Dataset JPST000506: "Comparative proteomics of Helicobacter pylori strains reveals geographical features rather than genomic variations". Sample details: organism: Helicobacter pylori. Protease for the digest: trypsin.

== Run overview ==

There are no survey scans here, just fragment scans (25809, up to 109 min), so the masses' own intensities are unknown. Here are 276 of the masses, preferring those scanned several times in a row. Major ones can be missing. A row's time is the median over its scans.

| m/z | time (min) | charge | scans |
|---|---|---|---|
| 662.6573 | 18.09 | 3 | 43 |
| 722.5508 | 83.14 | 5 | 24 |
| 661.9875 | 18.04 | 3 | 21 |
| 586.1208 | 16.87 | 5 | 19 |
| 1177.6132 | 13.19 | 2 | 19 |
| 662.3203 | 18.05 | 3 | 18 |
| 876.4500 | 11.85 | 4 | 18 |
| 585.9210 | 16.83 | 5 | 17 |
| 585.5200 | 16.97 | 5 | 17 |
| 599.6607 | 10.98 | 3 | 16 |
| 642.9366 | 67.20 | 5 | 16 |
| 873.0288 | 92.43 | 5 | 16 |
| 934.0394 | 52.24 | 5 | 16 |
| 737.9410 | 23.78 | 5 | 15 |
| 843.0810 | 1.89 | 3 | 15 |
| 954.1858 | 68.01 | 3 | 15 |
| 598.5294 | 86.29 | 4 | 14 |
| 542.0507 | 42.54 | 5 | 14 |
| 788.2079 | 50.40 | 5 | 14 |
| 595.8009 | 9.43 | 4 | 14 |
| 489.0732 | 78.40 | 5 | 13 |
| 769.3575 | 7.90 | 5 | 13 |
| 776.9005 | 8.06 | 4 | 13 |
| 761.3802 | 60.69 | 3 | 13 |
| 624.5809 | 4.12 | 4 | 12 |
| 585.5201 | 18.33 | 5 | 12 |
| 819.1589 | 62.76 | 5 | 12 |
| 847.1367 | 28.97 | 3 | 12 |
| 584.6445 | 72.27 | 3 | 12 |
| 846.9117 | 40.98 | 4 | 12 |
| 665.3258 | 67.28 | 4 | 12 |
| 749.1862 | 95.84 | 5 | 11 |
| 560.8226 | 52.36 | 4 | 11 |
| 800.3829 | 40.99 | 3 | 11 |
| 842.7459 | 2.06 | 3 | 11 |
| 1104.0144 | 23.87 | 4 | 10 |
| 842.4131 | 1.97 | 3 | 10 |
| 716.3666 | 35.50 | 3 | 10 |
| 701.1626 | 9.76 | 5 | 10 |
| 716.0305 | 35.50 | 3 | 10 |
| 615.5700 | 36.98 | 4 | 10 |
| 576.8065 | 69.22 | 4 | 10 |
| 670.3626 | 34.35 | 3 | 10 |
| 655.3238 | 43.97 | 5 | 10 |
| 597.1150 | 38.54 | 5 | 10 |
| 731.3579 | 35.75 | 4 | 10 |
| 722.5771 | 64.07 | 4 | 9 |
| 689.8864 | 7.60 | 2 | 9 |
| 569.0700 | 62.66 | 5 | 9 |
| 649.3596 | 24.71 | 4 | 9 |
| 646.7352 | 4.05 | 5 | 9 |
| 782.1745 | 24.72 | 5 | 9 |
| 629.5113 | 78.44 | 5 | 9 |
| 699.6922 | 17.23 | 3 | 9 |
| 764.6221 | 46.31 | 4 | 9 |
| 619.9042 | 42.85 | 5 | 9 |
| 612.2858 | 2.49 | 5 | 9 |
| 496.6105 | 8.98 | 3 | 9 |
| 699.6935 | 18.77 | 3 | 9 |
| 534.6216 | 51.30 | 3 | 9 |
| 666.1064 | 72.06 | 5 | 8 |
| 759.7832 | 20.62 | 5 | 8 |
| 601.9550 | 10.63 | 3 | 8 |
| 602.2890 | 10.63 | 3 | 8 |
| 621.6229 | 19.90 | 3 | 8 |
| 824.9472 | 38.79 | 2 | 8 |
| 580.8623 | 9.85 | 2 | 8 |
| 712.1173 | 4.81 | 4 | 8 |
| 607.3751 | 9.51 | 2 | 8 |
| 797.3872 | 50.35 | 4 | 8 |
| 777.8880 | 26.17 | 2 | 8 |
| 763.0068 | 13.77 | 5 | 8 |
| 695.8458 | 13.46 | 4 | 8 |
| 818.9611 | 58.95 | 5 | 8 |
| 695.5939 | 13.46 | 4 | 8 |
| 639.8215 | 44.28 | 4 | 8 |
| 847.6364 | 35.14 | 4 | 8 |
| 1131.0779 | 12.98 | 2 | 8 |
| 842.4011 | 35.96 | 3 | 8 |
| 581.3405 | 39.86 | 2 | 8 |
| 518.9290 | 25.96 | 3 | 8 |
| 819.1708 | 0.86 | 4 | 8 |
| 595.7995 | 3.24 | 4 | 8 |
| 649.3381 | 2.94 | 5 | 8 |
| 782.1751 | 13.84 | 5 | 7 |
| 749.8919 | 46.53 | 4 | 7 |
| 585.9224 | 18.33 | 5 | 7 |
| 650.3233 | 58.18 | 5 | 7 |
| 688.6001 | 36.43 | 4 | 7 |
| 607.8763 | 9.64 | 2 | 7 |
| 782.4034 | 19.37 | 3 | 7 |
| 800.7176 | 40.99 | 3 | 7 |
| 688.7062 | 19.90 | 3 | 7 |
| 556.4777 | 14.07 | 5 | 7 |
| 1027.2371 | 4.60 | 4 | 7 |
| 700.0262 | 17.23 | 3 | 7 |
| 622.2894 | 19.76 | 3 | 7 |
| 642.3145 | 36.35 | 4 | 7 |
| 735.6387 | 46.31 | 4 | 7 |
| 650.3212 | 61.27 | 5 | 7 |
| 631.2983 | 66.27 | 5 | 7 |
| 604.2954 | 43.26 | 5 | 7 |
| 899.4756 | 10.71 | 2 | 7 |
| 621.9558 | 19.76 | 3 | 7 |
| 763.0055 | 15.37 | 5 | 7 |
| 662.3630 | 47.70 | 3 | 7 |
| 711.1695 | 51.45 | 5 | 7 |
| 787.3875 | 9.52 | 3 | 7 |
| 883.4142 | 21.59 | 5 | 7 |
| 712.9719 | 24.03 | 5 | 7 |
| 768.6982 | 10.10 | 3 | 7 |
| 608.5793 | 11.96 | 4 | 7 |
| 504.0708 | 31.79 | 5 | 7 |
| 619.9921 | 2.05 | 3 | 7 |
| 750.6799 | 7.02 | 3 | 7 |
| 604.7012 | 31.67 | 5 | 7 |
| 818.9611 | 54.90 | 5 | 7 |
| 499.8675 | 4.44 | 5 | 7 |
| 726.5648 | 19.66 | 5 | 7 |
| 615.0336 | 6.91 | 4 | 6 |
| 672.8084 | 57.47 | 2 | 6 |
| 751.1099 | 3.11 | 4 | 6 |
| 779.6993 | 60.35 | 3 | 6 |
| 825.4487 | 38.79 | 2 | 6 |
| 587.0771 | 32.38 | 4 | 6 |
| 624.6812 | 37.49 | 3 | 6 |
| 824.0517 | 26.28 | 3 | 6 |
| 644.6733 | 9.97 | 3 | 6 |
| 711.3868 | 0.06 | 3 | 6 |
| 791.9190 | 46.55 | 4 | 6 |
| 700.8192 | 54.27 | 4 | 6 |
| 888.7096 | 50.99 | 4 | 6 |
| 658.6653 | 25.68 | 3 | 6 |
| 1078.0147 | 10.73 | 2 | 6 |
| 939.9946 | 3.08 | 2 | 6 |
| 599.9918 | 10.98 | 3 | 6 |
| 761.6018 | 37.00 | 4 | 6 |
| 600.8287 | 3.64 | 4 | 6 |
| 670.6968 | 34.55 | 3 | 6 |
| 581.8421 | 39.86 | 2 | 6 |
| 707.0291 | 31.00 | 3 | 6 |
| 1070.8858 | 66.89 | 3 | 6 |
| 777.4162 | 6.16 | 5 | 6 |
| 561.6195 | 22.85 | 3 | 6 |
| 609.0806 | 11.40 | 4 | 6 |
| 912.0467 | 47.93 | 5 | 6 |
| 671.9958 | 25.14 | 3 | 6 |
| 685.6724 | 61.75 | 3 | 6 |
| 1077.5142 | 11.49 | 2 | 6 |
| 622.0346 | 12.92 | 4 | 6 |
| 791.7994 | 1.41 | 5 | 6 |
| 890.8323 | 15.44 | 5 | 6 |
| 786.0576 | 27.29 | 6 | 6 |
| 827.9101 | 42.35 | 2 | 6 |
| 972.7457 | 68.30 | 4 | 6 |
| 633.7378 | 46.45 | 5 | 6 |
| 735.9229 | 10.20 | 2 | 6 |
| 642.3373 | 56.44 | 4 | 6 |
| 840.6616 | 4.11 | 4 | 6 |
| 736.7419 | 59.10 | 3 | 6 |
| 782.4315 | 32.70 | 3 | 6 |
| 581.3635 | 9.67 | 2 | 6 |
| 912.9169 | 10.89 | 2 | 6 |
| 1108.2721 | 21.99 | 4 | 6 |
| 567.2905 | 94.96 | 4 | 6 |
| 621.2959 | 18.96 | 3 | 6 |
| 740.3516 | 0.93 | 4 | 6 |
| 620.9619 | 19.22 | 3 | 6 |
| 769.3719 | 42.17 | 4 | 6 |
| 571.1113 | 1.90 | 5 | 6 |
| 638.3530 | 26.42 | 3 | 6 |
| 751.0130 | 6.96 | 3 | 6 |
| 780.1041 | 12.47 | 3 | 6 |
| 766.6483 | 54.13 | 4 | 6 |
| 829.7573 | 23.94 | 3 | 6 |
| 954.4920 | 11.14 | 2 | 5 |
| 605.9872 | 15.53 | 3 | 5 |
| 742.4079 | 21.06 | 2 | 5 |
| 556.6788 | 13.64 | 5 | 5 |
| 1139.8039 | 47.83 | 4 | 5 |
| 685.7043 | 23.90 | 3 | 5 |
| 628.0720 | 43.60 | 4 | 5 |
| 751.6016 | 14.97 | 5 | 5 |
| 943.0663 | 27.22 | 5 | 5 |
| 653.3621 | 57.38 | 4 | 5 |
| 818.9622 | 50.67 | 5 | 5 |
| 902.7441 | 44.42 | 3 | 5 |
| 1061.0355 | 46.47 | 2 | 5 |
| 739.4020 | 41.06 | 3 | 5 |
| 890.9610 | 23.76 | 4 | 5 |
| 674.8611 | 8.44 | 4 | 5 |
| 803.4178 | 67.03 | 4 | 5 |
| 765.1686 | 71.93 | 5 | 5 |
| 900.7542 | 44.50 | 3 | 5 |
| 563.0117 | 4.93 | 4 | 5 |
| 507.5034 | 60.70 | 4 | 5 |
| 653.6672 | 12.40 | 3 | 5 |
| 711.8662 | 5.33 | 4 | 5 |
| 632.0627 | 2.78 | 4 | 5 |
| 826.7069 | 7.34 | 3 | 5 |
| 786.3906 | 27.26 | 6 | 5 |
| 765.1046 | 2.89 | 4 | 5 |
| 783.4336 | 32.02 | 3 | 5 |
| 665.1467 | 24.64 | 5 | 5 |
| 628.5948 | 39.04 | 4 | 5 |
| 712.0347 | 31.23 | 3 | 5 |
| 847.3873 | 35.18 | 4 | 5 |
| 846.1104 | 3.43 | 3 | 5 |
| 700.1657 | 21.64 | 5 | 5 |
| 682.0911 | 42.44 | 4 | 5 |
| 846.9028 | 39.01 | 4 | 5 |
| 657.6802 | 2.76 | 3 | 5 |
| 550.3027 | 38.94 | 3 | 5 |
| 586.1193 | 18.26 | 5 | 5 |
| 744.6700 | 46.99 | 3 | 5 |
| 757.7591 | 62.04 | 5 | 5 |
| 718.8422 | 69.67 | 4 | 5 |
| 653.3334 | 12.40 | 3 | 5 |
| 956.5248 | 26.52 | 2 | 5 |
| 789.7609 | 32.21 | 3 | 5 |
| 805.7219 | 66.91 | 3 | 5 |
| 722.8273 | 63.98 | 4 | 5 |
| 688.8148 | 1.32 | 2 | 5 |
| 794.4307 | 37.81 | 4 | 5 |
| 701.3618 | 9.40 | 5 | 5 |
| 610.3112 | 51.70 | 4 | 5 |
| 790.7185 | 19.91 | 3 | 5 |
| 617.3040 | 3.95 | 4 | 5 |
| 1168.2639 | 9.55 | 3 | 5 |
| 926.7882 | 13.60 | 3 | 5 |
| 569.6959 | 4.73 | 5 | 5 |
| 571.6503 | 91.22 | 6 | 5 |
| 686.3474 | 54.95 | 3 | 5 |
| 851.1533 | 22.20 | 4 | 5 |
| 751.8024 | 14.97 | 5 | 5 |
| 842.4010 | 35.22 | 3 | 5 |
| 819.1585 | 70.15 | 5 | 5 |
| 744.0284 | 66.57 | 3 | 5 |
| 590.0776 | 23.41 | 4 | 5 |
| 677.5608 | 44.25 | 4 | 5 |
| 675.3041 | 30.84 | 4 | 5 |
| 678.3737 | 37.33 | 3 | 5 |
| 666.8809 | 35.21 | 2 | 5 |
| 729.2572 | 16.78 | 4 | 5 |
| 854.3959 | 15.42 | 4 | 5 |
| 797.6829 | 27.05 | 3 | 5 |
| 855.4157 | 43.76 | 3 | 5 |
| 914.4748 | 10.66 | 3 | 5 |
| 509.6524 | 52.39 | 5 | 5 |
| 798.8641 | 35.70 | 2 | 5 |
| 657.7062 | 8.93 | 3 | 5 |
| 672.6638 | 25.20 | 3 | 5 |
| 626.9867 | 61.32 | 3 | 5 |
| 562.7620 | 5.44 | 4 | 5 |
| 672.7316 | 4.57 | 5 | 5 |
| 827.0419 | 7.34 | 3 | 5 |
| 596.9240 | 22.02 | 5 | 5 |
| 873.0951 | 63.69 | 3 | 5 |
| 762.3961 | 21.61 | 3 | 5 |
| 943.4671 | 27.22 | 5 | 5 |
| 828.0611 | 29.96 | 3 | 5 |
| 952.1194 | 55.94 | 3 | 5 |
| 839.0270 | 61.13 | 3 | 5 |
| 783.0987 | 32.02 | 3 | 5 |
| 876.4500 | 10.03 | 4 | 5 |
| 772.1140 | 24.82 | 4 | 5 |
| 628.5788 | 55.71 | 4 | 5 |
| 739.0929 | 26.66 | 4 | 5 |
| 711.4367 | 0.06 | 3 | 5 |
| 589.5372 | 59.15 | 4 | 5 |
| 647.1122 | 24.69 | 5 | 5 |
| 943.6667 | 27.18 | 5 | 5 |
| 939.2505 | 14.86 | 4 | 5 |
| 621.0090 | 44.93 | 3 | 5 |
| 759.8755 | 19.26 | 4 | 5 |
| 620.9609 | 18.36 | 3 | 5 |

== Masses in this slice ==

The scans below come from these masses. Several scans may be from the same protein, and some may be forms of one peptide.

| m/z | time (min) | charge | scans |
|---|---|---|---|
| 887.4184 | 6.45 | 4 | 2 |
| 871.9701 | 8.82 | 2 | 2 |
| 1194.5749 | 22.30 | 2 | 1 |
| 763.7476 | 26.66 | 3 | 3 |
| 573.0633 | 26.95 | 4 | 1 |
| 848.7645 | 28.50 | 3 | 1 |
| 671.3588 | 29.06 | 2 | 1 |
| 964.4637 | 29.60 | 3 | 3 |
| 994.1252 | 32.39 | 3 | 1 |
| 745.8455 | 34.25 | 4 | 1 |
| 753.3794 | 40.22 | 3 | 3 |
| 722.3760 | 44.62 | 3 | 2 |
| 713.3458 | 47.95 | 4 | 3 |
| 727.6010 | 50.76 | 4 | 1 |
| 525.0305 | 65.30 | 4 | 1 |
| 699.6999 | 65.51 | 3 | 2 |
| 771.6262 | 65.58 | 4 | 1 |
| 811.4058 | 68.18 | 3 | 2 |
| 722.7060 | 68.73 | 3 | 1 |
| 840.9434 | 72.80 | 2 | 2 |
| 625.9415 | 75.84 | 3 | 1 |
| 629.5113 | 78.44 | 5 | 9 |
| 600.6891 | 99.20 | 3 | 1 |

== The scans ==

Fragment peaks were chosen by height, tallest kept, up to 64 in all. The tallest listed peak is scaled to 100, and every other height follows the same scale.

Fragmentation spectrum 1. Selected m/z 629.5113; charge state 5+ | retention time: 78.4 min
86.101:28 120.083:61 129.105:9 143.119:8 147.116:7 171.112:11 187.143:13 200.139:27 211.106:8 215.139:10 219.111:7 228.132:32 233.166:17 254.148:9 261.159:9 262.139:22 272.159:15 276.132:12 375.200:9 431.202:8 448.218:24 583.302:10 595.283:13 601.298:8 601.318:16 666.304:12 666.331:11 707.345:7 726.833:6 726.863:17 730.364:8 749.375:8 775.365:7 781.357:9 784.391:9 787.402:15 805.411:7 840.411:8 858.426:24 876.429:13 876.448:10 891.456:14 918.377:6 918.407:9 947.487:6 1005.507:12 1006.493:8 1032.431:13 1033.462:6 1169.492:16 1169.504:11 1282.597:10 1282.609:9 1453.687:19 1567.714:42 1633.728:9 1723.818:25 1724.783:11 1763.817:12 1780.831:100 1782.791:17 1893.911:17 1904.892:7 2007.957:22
Candidate sequences: {"VATLTDFGAFLNLGGVDGLLHNHDAFWDK": 0.99}
Source protein: Small ribosomal subunit protein bS1 (rpsA, P56008)
Fragment matches: y1 147.116; y2 262.139; y3 448.218; y4 595.283; y5 666.331; y6 781.357; y7 918.407; y9 1169.504; y10 1282.597; y12(2+) 726.863; y13 1567.714; y15 1723.818; y16 1780.831; y17 1893.911; y18 2007.957; b2 171.112; b3 272.159; b6 601.318; b8 805.411; b9 876.448; y13-H2O(2+) 775.365; y16-NH3 1763.817; b3-H2O 254.148; b6-H2O 583.302; b7-H2O 730.364; b8-H2O 787.402; b9-H2O 858.426; b10-H2O 1005.507; a2 143.119; int. TL-CO 187.143; int. LN-CO 200.139; int. TL 215.139; int. AF 219.111; int. LN 228.132; int. FL-CO 233.166; int. FL 261.159; int. FGA 276.132; int. FLN 375.200; imm F 120.083

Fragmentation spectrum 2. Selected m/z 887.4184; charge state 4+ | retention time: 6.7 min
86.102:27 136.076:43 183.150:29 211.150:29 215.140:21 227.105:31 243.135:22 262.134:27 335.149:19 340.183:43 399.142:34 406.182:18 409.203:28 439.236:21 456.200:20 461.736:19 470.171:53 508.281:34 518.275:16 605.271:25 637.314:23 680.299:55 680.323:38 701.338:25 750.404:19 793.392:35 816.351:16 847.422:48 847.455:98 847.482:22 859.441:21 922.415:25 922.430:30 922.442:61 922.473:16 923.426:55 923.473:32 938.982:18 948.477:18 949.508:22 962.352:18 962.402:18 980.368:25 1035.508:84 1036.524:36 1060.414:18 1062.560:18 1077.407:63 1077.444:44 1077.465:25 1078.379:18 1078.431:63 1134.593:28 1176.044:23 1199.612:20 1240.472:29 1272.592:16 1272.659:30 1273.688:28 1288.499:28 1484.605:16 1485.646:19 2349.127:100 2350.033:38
Candidate sequences: {"M[Oxidation]HNAPILELYPEMDGRFEDPNLTPLEVFDK": 0.90}
Source protein: a variant or close relative of L-glutamate gamma-semialdehyde dehydrogenase (F7218_02085, A0A7K1NZN3)
Fragment matches: y3 409.203; y4 508.281; y5 637.314; y6 750.404; y7 847.455; y11 1272.659; y16(2+) 938.982; y20 2349.127; b3 399.142; b6 680.323; b7 793.392; b8 922.442; b9(2+) 518.275; b4-CH4SO 406.182; b10-CH4SO 1134.593; imm Y 136.076

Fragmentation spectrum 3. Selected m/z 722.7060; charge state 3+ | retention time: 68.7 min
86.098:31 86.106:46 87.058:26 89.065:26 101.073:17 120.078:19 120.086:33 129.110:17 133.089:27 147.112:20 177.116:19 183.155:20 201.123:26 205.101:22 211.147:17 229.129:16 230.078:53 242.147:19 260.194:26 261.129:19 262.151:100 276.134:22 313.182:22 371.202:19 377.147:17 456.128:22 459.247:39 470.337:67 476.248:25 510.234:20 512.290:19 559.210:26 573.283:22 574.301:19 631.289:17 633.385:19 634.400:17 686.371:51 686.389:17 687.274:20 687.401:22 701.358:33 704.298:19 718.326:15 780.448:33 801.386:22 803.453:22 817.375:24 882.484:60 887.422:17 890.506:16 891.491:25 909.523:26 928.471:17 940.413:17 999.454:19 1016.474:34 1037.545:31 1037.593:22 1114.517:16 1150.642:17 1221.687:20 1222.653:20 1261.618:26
Candidate sequences: {"NN[Deamidated]FQAQIQALEQFYPIIK": 0.75, "N[Deamidated]NFQAQIQALEQFYPIIK": 0.25}
Source protein: Nucleotidyl transferase AbiEii/AbiGii toxin family protein (BB451_07835, A0AB73QIJ4)
Fragment matches, assuming the first: y1 147.112; y2 260.194; y4 470.337; y5 633.385; y6 780.448; y8 1037.545; y9 1150.642; y10 1221.687; b2 230.078; b3 377.147; b6 704.298; b7 817.375; b9 1016.474; y7-NH3 891.491; b5-NH3 559.210; b6-NH3 687.274; b9-NH3 999.454; int. AQI 313.182; imm L/I 86.098; imm F 120.078

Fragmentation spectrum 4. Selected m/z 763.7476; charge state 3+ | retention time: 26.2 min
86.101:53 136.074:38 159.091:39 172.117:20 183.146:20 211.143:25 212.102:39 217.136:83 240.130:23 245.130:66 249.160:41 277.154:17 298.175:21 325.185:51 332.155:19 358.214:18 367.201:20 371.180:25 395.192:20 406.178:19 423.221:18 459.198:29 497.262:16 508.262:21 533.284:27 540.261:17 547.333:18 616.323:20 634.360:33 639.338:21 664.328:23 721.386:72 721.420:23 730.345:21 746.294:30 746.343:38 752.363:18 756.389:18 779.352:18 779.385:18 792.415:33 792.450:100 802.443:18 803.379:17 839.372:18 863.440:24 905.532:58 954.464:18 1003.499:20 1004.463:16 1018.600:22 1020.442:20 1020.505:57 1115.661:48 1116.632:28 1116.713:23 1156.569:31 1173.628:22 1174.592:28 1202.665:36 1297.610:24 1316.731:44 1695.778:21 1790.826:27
Candidate sequences: {"MILSGFNPLNSPLIASSSLSLK": 0.90}
Source protein: NADH-ubiquinone oxidoreductase subunit F (HPATCC43504_00530, A0AAD1DA93)
Fragment matches: y7 721.420; y8 792.450; y9 905.532; y10 1018.600; y11 1115.661; y13 1316.731; b2 245.130; b3 358.214; b11 1174.592; b7-NH3 746.343; b11-H2O 1156.569; a2 217.136; int. SPL 298.175; int. NPL 325.185

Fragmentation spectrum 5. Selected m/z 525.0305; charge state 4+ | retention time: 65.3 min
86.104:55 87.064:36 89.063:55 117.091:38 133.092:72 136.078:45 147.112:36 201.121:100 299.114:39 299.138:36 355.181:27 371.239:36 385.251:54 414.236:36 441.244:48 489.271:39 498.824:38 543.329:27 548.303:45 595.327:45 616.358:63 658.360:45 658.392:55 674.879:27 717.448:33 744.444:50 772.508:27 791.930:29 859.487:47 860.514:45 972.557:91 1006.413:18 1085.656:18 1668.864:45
Candidate sequences: {"DLSLSAYDFLIDKIDQIK": 0.90}
Source protein: Nucleotidyl transferase AbiEii/AbiGii toxin family protein (BB451_07835, A0AB73QIJ4)
Fragment matches: y1 147.112; y5 616.358; y6 744.444; y7 859.487; y8 972.557; y9 1085.656; y9(2+) 543.329; y14 1668.864; a2 201.121; imm Y 136.078

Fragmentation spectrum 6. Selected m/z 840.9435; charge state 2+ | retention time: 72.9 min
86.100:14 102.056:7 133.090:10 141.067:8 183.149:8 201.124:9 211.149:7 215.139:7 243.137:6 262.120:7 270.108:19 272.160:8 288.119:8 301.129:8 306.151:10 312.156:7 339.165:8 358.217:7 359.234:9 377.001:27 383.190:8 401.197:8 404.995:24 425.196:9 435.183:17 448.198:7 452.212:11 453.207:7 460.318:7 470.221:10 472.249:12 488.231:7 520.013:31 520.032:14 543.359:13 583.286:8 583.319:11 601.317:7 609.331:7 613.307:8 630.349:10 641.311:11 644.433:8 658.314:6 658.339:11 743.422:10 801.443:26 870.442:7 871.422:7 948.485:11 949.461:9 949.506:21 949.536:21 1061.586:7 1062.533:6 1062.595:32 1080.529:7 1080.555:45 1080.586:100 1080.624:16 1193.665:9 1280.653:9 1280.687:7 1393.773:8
Candidate sequences: {"GTELSLPLFNWLYK": 0.90}
Source protein: Sodium:calcium antiporter (HGK51_00605, A0ABD7CBC3)
Fragment matches: y4 609.331; y6 870.442; y8 1080.586; y9 1193.665; y10 1280.687; y11 1393.773; b3 288.119; b4 401.197; b5 488.231; b6 601.317; b2-H2O 141.067; b3-H2O 270.108; b4-H2O 383.190; b5-H2O 470.221; b6-H2O 583.319; int. PLFN 472.249; imm E 102.056

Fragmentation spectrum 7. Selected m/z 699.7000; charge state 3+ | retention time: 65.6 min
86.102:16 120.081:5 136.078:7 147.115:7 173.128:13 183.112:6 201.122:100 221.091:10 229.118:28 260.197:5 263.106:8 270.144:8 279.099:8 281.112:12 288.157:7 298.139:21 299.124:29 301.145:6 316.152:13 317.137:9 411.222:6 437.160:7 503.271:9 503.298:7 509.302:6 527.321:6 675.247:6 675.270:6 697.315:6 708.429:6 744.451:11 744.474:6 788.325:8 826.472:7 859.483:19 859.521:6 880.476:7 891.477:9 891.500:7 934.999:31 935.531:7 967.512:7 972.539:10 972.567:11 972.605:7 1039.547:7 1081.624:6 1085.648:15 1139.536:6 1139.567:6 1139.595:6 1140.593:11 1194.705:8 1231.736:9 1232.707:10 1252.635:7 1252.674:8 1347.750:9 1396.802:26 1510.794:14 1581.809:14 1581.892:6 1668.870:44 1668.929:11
Same neutral mass as scan 5, at another charge and at about the same time. The peaks in common include scan 5's y1, y6, y7, y8, y9 and y14.
Candidate sequences: {"DLSLSAYDFLIDKIDQIK": 0.99}
Source protein: Nucleotidyl transferase AbiEii/AbiGii toxin family protein (BB451_07835, A0AB73QIJ4)
Fragment matches: y1 147.115; y2 260.197; y4 503.271; y6 744.451; y7 859.483; y8 972.567; y9 1085.648; y10 1232.707; y11 1347.750; y12 1510.794; y14 1668.870; y15(2+) 891.477; y16(2+) 934.999; b2 229.118; b3 316.152; b3-H2O 298.139; b4-H2O 411.222; b17-NH3(2+) 967.512; a2 201.122; a3 288.157; imm F 120.081; imm Y 136.078

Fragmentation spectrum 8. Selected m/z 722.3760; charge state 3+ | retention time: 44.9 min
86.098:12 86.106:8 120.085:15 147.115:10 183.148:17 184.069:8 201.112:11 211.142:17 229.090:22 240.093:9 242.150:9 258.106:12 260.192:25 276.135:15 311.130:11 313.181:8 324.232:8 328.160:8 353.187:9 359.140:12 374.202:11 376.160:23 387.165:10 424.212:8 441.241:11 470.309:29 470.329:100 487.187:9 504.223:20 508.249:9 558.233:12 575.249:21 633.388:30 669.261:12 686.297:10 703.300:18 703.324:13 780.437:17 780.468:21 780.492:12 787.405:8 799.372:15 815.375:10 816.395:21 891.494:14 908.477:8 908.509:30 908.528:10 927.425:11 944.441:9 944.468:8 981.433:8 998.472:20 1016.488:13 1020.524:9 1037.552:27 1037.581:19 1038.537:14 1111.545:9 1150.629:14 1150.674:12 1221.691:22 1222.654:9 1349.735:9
Candidate sequences: {"NNFQAQIQALEQFYPIIK": 0.99}
Source protein: Nucleotidyl transferase AbiEii/AbiGii toxin family protein (BB451_07835, A0AB73QIJ4)
Fragment matches: y1 147.115; y2 260.192; y4 470.329; y5 633.388; y6 780.468; y7 908.528; y8 1037.581; y9 1150.629; y10 1221.691; y11 1349.735; b2 229.090; b3 376.160; b4 504.223; b5 575.249; b6 703.324; b7 816.395; b8 944.468; y7-NH3 891.494; y8-NH3 1020.524; b3-NH3 359.140; b4-NH3 487.187; b5-NH3 558.233; b6-NH3 686.297; b7-NH3 799.372; b8-NH3 927.425; b9-NH3 998.472; b10-NH3 1111.545; int. PI-CO 183.148; int. PI 211.142; int. QI 242.150; int. EQ 258.106; int. FQ 276.135; int. QAQ 328.160; int. QAQI 441.241; imm L/I 86.098

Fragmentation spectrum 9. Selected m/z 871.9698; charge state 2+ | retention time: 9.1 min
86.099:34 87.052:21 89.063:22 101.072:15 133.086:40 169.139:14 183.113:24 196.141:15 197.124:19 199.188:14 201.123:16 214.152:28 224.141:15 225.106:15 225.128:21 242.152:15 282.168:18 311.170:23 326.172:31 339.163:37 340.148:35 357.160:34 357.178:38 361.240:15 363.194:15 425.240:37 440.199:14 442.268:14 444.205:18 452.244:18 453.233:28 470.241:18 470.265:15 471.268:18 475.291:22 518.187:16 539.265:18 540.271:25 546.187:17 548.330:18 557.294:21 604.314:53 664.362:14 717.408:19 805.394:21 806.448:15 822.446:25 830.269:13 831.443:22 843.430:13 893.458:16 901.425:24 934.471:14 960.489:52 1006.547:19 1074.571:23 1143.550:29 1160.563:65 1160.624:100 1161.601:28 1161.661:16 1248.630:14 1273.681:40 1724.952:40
Candidate sequences: {"QLDLISLENLENTLK": 0.99}
Source protein: Restriction endonuclease (BB451_05190, A0AB73RWL7)
Fragment matches: y3 361.240; y4 475.291; y6 717.408; y7 831.443; y8 960.489; y10 1160.624; y11 1273.681; b2 242.152; b3 357.178; b4 470.265; b2-H2O 224.141; b2-NH3 225.128; b3-H2O 339.163; b3-NH3 340.148; b4-H2O 452.244; b4-NH3 453.233; a1 101.072; a2 214.152; a4 442.268; int. SLEN 444.205; imm L/I 86.099

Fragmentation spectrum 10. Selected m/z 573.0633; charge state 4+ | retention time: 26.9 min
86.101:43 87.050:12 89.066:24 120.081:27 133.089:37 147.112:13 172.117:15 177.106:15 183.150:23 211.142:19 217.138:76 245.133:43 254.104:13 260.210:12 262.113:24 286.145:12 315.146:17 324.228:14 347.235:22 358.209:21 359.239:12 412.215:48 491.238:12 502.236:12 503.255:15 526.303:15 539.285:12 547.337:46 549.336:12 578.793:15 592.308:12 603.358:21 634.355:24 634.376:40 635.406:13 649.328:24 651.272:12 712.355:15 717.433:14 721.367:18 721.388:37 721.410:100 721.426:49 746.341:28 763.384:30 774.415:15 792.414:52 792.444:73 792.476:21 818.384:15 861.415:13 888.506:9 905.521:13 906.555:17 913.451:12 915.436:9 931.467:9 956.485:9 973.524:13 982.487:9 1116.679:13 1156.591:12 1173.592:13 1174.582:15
Same neutral mass as scan 4, in a different charge state. The peaks in common include scan 4's b2, b3, b11, y7, y8 and y9.
Candidate sequences: {"MILSGFNPLNSPLIASSSLSLK": 0.99}
Source protein: NADH-ubiquinone oxidoreductase subunit F (HPATCC43504_00530, A0AAD1DA93)
Fragment matches: y1 147.112; y3 347.235; y5 547.337; y6 634.376; y7 721.410; y8 792.444; y9 905.521; b2 245.133; b3 358.209; b6 649.328; b7 763.384; b9 973.524; b11 1174.582; y9-NH3 888.506; y11-H2O(2+) 549.336; b7-NH3 746.341; b9-NH3 956.485; b11-H2O 1156.591; a2 217.138; int. PL-CO 183.150; int. PL 211.142; int. PLI 324.228; int. PLNS 412.215; imm F 120.081

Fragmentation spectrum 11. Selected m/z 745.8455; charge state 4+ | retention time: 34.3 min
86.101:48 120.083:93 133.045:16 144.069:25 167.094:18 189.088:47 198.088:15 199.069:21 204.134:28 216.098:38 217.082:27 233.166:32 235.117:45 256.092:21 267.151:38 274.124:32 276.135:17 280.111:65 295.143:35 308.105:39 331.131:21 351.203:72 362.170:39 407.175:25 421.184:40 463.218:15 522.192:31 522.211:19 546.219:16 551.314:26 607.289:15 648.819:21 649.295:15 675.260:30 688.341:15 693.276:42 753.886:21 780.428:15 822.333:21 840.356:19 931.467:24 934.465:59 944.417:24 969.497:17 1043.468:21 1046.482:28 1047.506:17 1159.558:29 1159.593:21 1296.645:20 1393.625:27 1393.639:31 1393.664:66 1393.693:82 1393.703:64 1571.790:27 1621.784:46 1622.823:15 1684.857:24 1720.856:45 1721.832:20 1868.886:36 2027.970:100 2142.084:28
Candidate sequences: {"DTGGSQFFLC[Carbamidomethyl]FVDLPHLDGEH[Carbamidomethyl]TVFGK": 0.60, "DTGGSQFFLC[Carbamidomethyl]FVDLPHLDGE[Carbamidomethyl]HTVFGK": 0.15}
Source protein: Peptidyl-prolyl cis-trans isomerase (ppiA, O25982), if the peptide is right
Fragment matches, assuming the first: y2 204.134; y3 351.203; y5 551.314; y8 931.467; y9 1046.482; y10 1159.558; y11 1296.645; y11(2+) 648.819; y12 1393.693; y13(2+) 753.886; y14 1621.784; y15 1720.856; y16(2+) 934.465; y17 2027.970; b2 217.082; b4 331.131; b6 546.219; b7 693.276; b8 840.356; y12-H2O(2+) 688.341; b2-H2O 199.069; b3-H2O 256.092; b7-H2O 675.260; b8-H2O 822.333; a2 189.088; int. SQ-H2O 198.088; int. SQ 216.098; int. PH 235.117; int. FF-CO 267.151; int. LC[Carbamidomethyl] 274.124; int. QF 276.135; int. C[Carbamidomethyl]F-CO 280.111; int. FF 295.143; int. C[Carbamidomethyl]F 308.105; int. FVD 362.170; int. C[Carbamidomethyl]FV 407.175; int. PHLDGE 649.295; imm F 120.083

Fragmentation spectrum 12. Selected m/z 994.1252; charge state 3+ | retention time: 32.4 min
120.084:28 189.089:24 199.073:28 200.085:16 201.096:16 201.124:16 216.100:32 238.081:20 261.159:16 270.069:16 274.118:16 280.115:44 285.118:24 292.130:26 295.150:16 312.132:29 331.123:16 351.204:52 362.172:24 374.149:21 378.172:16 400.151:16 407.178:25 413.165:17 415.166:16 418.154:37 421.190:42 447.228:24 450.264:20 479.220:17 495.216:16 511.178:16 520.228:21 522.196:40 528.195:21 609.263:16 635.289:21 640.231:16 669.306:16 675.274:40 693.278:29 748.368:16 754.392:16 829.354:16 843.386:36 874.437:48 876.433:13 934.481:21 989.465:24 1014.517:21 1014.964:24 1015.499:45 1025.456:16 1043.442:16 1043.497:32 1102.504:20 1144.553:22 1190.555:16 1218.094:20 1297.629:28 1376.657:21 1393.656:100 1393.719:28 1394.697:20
Candidate sequences: {"DTGGSQFFLC[Carbamidomethyl]FVDLPH[Carbamidomethyl]LDGEHTVFGK": 0.40}
Source protein: Peptidyl-prolyl cis-trans isomerase (ppiA, O25982), if the peptide is right
Fragment matches: y3 351.204; y4 450.264; y8 874.437; y9 989.465; y12 1393.656; y16(2+) 934.481; y19(2+) 1144.553; y20(2+) 1218.094; b4 331.123; b5 418.154; b7 693.278; y12-NH3 1376.657; b2-H2O 199.073; b5-H2O 400.151; b6-H2O 528.195; b7-H2O 675.274; a2 189.089; int. FVD 362.172; int. FLC[Carbamidomethyl] 421.190; int. C[Carbamidomethyl]FVD 522.196

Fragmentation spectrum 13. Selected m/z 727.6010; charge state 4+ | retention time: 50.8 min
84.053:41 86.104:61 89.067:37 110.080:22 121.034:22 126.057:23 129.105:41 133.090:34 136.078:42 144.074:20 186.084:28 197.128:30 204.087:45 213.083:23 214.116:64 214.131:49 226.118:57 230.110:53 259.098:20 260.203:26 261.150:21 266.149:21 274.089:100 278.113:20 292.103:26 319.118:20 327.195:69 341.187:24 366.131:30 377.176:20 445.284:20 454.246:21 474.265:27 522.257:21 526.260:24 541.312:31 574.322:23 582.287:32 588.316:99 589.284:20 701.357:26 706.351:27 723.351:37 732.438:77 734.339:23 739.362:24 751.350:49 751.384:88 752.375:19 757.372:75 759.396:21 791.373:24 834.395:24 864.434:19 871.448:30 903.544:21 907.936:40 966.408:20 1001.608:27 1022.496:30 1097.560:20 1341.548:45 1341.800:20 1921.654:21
Candidate sequences: {"[Carbamidomethyl]-VGIFNYITQFVNIHQEEEDENALK": 0.40}
Source protein: L-glutamate gamma-semialdehyde dehydrogenase (F7218_02085, A0A7K1NZN3), if the peptide is right
Fragment matches: y4 445.284; y5 574.322; y14(2+) 834.395; y15(2+) 907.936; y17(2+) 1022.496; b2 214.116; b4 474.265; b5 588.316; b6 751.384; b6-NH3 734.339; a1 129.105; p-NH3(4+) 723.351; imm Y 136.078

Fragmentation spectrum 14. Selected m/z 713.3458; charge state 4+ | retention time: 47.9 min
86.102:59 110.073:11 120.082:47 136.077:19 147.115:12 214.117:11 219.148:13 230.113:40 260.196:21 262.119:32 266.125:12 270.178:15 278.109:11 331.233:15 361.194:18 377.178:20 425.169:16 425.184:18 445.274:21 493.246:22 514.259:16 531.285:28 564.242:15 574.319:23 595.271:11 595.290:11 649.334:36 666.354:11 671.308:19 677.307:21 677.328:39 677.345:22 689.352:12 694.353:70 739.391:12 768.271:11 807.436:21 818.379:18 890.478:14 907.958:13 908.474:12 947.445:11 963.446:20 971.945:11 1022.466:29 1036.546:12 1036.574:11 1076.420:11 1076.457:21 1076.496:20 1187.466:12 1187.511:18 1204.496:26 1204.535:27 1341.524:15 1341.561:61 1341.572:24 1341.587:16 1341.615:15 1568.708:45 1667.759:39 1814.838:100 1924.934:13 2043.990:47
Candidate sequences: {"VGIFNYITQFVNIHQEEEDENALK": 0.99}
Source protein: L-glutamate gamma-semialdehyde dehydrogenase (F7218_02085, A0A7K1NZN3)
Fragment matches: y1 147.115; y2 260.196; y3 331.233; y4 445.274; y5 574.319; y6 689.352; y7 818.379; y8 947.445; y9 1076.457; y10 1204.535; y11 1341.587; y11(2+) 671.308; y13 1568.708; y14 1667.759; y15 1814.838; y16(2+) 971.945; y17 2043.990; y17(2+) 1022.466; b3 270.178; b5 531.285; b6 694.353; b7 807.436; b8 908.474; b9 1036.546; y10-NH3 1187.511; y16-H2O 1924.934; y16-NH3(2+) 963.446; b5-NH3 514.259; b6-NH3 677.328; b8-H2O 890.478; a6 666.354; int. VN 214.117; int. TQ 230.113; int. FN 262.119; int. HQ 266.125; int. TQF 377.178; int. NIHQ 493.246; imm H 110.073; imm F 120.082; imm Y 136.077

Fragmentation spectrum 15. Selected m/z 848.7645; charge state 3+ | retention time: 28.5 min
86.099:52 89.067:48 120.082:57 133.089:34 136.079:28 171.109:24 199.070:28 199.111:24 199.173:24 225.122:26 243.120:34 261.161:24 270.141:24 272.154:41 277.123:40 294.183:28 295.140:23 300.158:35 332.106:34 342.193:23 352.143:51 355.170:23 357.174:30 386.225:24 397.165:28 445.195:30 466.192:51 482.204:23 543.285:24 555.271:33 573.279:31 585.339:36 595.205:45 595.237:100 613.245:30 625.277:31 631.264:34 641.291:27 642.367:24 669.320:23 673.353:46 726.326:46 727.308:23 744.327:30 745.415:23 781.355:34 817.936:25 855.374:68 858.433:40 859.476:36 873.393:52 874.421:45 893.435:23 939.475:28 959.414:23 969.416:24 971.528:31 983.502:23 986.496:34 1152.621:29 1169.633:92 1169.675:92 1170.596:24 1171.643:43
Candidate sequences: {"[Carbamidomethyl]-EIDSEIELFEIPTINENQIIK": 0.35}
Source protein: DEAD-box ATP-dependent RNA helicase RhpA (rhpA, O25029), if the peptide is right
Fragment matches: y10 1169.633; y10(2+) 585.339; b2 300.158; b5 631.264; b6 744.327; b7 873.393; b8 986.496; y10-NH3 1152.621; b3-H2O 397.165; b5-H2O 613.245; b6-H2O 726.326; b7-H2O 855.374; int. IDSE 445.195; imm L/I 86.099; imm F 120.082

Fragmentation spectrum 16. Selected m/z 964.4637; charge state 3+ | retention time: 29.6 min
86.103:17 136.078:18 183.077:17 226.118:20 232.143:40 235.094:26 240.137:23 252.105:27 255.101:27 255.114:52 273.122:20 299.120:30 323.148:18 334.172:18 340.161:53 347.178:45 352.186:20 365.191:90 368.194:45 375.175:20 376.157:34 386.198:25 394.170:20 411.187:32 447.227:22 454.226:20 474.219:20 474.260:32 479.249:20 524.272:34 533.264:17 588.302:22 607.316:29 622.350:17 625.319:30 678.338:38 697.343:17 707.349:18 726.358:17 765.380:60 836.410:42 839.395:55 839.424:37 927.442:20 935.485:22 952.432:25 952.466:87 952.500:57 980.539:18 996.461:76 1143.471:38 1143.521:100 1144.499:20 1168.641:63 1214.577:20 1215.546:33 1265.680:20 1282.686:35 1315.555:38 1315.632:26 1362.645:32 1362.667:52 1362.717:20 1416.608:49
Candidate sequences: {"HNIPYDVLPGANALTTAFC[Carbamidomethyl]ASGFLEGR": 0.99}
Source protein: Ribosomal RNA small subunit methyltransferase I (rsmI, A0AAW9KJ62)
Fragment matches: y2 232.143; y4 474.260; y7 765.380; y8 836.410; y9 996.461; y10 1143.521; y11 1214.577; y12 1315.632; b2 252.105; b3 365.191; b5 625.319; b7 839.395; b8 952.500; b13 1362.667; b16(2+) 839.424; b3-H2O 347.178; int. PGA 226.118; int. PGAN 340.161; int. PYDVL 588.302; imm Y 136.078

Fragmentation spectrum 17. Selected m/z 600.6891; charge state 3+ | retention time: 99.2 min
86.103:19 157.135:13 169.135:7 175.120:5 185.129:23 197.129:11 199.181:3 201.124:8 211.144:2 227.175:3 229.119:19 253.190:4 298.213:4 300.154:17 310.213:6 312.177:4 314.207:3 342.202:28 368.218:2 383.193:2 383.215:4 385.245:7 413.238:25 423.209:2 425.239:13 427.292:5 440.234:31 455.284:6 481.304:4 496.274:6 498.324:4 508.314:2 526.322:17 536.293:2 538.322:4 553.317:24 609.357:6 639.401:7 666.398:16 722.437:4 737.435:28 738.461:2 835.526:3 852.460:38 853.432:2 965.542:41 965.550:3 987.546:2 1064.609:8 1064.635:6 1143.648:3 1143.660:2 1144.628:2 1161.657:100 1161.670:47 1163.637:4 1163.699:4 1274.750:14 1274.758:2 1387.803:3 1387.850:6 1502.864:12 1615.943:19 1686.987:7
Candidate sequences: {"IALDLLPVIDALLGAHR": 0.99}
Source protein: a variant or close relative of Protein GrpE (grpE, A0A238GTK1)
Fragment matches: y1 175.120; y2 312.177; y3 383.215; y4 440.234; y5 553.317; y6 666.398; y7 737.435; y8 852.460; y9 965.550; y10 1064.609; y11 1161.670; y12 1274.758; y13 1387.850; y14 1502.864; y15 1615.943; y16 1686.987; b2 185.129; b3 298.213; b4 413.238; b5 526.322; b6 639.401; b8 835.526; y4-NH3 423.209; y5-NH3 536.293; y11-H2O 1143.660; y11-NH3 1144.628; b5-H2O 508.314; a2 157.135; a4 385.245; a5 498.324; int. PV 197.129; int. LL-CO 199.181; int. LD-CO 201.124; int. LP 211.144; int. LL 227.175; int. LD 229.119; int. ALD 300.154; int. LPV 310.213; int. LDL 342.202; int. PVID 425.239; int. LDLL 455.284; int. PVIDA 496.274; int. PVIDAL 609.357

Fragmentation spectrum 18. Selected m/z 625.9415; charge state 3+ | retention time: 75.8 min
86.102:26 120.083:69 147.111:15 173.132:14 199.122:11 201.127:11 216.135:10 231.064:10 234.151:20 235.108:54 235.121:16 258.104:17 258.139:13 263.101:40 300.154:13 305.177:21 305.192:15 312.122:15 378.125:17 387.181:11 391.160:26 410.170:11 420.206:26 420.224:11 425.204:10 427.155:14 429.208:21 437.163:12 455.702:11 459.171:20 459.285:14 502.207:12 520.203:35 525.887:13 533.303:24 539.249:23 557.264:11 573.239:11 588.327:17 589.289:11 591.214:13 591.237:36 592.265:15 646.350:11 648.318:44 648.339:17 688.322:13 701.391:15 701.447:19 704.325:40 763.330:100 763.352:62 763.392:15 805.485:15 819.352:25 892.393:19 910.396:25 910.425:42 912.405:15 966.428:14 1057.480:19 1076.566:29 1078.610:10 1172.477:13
Candidate sequences: not identified

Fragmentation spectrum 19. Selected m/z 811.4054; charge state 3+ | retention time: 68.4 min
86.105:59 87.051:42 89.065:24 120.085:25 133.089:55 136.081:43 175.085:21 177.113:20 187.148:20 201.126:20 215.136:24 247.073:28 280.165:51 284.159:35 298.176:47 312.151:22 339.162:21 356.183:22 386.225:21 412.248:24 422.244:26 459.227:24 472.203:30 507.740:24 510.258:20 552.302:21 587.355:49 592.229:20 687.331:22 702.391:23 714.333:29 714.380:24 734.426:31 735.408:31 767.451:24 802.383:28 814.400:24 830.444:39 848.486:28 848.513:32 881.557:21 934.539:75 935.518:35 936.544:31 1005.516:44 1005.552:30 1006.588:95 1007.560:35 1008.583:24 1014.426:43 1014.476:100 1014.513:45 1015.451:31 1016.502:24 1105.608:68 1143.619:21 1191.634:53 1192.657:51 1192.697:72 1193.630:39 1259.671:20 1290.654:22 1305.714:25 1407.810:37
Candidate sequences: {"FDLNAGIVLQAYIPDSYEYLK": 0.60}
Source protein: L-glutamate gamma-semialdehyde dehydrogenase (F7218_02085, A0A7K1NZN3), if the peptide is right
Fragment matches: y4 552.302; y6 802.383; y8 1014.476; y8(2+) 507.740; b8 830.444; b7-NH3 714.333

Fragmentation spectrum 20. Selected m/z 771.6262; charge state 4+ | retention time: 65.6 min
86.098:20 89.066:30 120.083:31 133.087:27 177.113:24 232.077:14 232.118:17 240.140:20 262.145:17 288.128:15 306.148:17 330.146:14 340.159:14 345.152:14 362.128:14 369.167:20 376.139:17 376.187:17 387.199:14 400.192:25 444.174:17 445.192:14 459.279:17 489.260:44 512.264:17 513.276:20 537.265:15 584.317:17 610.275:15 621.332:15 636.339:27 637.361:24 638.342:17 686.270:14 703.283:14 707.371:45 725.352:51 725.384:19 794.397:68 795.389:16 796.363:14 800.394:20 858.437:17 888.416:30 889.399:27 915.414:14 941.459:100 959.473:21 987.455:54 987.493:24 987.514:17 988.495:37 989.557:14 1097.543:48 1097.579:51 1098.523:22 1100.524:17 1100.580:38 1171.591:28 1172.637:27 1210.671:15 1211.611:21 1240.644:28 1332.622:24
Candidate sequences: {"ENRLPDYVIAC[Carbamidomethyl]VGGGSNAIGVFSAFLNDK": 0.99}
Source protein: a variant or close relative of Tryptophan synthase beta chain (trpB, A0AAE7ATV5)
Fragment matches: y3 376.187; y4 489.260; y5 636.339; y6 707.371; y7 794.397; y8 941.459; y10 1097.579; y11 1210.671; b3 400.192; b4 513.276; b6 725.352; b7 888.416; b8 987.493; b9 1100.580; b10 1171.591; y9-NH3(2+) 512.264; int. AC[Carbamidomethyl] 232.077; imm L/I 86.098; imm F 120.083

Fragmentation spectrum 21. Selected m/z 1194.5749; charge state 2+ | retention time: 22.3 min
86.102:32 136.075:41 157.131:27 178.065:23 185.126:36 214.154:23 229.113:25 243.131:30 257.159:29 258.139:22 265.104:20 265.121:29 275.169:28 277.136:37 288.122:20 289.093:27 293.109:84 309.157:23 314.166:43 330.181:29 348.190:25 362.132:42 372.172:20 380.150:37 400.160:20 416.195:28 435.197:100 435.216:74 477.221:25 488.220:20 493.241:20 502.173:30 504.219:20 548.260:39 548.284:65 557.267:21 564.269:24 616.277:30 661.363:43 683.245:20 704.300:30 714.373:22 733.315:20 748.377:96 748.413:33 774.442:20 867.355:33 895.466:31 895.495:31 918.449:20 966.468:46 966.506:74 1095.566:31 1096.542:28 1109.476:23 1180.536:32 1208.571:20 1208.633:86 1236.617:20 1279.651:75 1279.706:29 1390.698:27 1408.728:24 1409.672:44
Candidate sequences: {"AIYESVSDLEALEAFSLLC[Carbamidomethyl]QK picked at isotope +2": 0.90}
Source protein: Tryptophan synthase beta chain (trpB, A0AAE7ATV5)
Fragment matches: y2 275.169; y3 435.197; y4 548.284; y5 661.363; y6 748.413; y7 895.466; y8 966.506; y9 1095.566; y10 1208.633; y11 1279.651; y12 1408.728; b2 185.126; b3 348.190; b5 564.269; y2-H2O 257.159; y12-H2O 1390.698; b3-H2O 330.181; a2 157.131; imm Y 136.075

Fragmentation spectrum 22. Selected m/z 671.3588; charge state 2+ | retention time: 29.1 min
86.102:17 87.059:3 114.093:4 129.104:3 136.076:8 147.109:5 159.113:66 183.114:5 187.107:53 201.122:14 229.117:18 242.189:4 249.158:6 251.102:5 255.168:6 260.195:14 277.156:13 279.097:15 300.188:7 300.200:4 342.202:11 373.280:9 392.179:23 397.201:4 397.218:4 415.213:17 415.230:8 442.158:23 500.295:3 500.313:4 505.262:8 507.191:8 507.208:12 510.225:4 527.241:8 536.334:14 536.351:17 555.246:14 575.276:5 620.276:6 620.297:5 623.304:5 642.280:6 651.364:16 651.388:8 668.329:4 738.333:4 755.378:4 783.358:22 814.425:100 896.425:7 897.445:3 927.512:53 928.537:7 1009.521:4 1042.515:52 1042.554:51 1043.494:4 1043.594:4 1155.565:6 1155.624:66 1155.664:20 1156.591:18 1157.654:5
Candidate sequences: {"SVLDIYDYLLK": 0.99}
Source protein: DNA polymerase III subunit delta (BB406_04675, A0AAE5U7C6)
Fragment matches: y1 147.109; y2 260.195; y3 373.280; y4 536.351; y5 651.364; y6 814.425; y7 927.512; y8 1042.554; y9 1155.624; b2 187.107; b3 300.188; b4 415.213; b4-H2O 397.201; a2 159.113; int. LD-CO 201.122; int. LD 229.117; int. YD-CO 251.102; int. YD 279.097; int. LDI 342.202; int. DIY 392.179; int. YDY 442.158; int. LDIY 505.262; int. DIYD 507.208; imm Y 136.076

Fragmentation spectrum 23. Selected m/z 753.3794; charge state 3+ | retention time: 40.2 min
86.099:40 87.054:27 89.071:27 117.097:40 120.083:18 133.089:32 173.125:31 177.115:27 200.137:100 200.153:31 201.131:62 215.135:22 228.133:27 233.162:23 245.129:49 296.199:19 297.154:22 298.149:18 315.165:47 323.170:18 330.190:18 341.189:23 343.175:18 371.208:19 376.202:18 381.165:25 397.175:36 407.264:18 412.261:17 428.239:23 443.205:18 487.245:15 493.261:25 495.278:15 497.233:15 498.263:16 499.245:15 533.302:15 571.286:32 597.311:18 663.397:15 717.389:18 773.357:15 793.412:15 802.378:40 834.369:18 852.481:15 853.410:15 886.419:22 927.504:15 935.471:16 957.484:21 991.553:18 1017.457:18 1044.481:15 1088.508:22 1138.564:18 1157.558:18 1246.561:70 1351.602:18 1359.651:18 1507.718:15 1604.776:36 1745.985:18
Candidate sequences: {"NISLNIPFISAAMDTVTEH[Carbamidomethyl]K": 0.70}
Source protein: a variant or close relative of Inosine-5'-monophosphate dehydrogenase (guaB, P56088), if the peptide is right
Fragment matches: y2 341.189; y4 571.286; y7 886.419; y8 1017.457; y9 1088.508; y11 1246.561; y12 1359.651; y14(2+) 802.378; b2 228.133; b3 315.165; b3-H2O 297.154; a1 87.054; a2 200.137; imm L/I 86.099; imm F 120.083

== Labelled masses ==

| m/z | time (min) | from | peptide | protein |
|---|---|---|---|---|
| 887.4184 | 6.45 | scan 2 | M[Oxidation]HNAPILELYPEMDGRFEDPNLTPLEVFDK | a variant or close relative of L-glutamate gamma-semialdehyde dehydrogenase (A0A7K1NZN3) |
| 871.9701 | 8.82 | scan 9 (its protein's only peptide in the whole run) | QLDLISLENLENTLK | Restriction endonuclease (A0AB73RWL7) (rests on one peptide) |
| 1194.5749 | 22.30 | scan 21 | AIYESVSDLEALEAFSLLC[Carbamidomethyl]QK picked at isotope +2 | trpB |
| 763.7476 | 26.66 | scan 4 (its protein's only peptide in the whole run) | MILSGFNPLNSPLIASSSLSLK | NADH-ubiquinone oxidoreductase subunit F (A0AAD1DA93) (rests on one peptide) |
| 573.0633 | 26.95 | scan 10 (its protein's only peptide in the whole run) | MILSGFNPLNSPLIASSSLSLK | NADH-ubiquinone oxidoreductase subunit F (A0AAD1DA93) (rests on one peptide) |
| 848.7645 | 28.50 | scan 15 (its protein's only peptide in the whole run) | [Carbamidomethyl]-EIDSEIELFEIPTINENQIIK (only a guess) | rhpA, if the peptide is right (rests on one peptide) |
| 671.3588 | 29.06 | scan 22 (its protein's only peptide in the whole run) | SVLDIYDYLLK | DNA polymerase III subunit delta (A0AAE5U7C6) (rests on one peptide) |
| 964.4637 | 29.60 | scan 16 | HNIPYDVLPGANALTTAFC[Carbamidomethyl]ASGFLEGR | rsmI |
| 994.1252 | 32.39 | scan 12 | DTGGSQFFLC[Carbamidomethyl]FVDLPH[Carbamidomethyl]LDGEHTVFGK (only a guess) | ppiA, if the peptide is right |
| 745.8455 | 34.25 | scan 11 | DTGGSQFFLC[Carbamidomethyl]FVDLPHLDGEH[Carbamidomethyl]TVFGK (uncertain) | ppiA, if the peptide is right |
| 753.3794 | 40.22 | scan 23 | NISLNIPFISAAMDTVTEH[Carbamidomethyl]K (uncertain) | a variant or close relative of guaB, if the peptide is right |
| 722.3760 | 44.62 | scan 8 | NNFQAQIQALEQFYPIIK | Nucleotidyl transferase AbiEii/AbiGii toxin family protein (A0AB73QIJ4) |
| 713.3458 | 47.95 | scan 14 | VGIFNYITQFVNIHQEEEDENALK | L-glutamate gamma-semialdehyde dehydrogenase (A0A7K1NZN3) |
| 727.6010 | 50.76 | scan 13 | [Carbamidomethyl]-VGIFNYITQFVNIHQEEEDENALK (only a guess) | L-glutamate gamma-semialdehyde dehydrogenase (A0A7K1NZN3), if the peptide is right |
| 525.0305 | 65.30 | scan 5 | DLSLSAYDFLIDKIDQIK | Nucleotidyl transferase AbiEii/AbiGii toxin family protein (A0AB73QIJ4) |
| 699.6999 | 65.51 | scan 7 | DLSLSAYDFLIDKIDQIK | Nucleotidyl transferase AbiEii/AbiGii toxin family protein (A0AB73QIJ4) |
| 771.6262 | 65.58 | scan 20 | ENRLPDYVIAC[Carbamidomethyl]VGGGSNAIGVFSAFLNDK | a variant or close relative of trpB |
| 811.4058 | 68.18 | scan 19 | FDLNAGIVLQAYIPDSYEYLK (uncertain) | L-glutamate gamma-semialdehyde dehydrogenase (A0A7K1NZN3), if the peptide is right |
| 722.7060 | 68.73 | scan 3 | NN[Deamidated]FQAQIQALEQFYPIIK (site uncertain) | Nucleotidyl transferase AbiEii/AbiGii toxin family protein (A0AB73QIJ4) |
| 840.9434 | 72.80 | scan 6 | GTELSLPLFNWLYK | Sodium:calcium antiporter (A0ABD7CBC3) |
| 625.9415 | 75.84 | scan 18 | unknown | - |
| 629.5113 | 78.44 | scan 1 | VATLTDFGAFLNLGGVDGLLHNHDAFWDK | rpsA |
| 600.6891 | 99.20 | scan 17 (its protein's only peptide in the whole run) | IALDLLPVIDALLGAHR | a variant or close relative of grpE (rests on one peptide) |

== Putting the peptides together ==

- Scans 2 and 14: 2 peptides of L-glutamate gamma-semialdehyde dehydrogenase (F7218_02085, A0A7K1NZN3) or of its close relatives. Scans 13 and 19 may belong here too.
- Scans 3, 5, 7 and 8: 2 peptides of Nucleotidyl transferase AbiEii/AbiGii toxin family protein (BB451_07835, A0AB73QIJ4). These scans cover residues 18-35 and 222-239 of its 267 residues.
- Scans 20 and 21: 2 peptides of Tryptophan synthase beta chain (trpB, A0AAE7ATV5) or of its close relatives.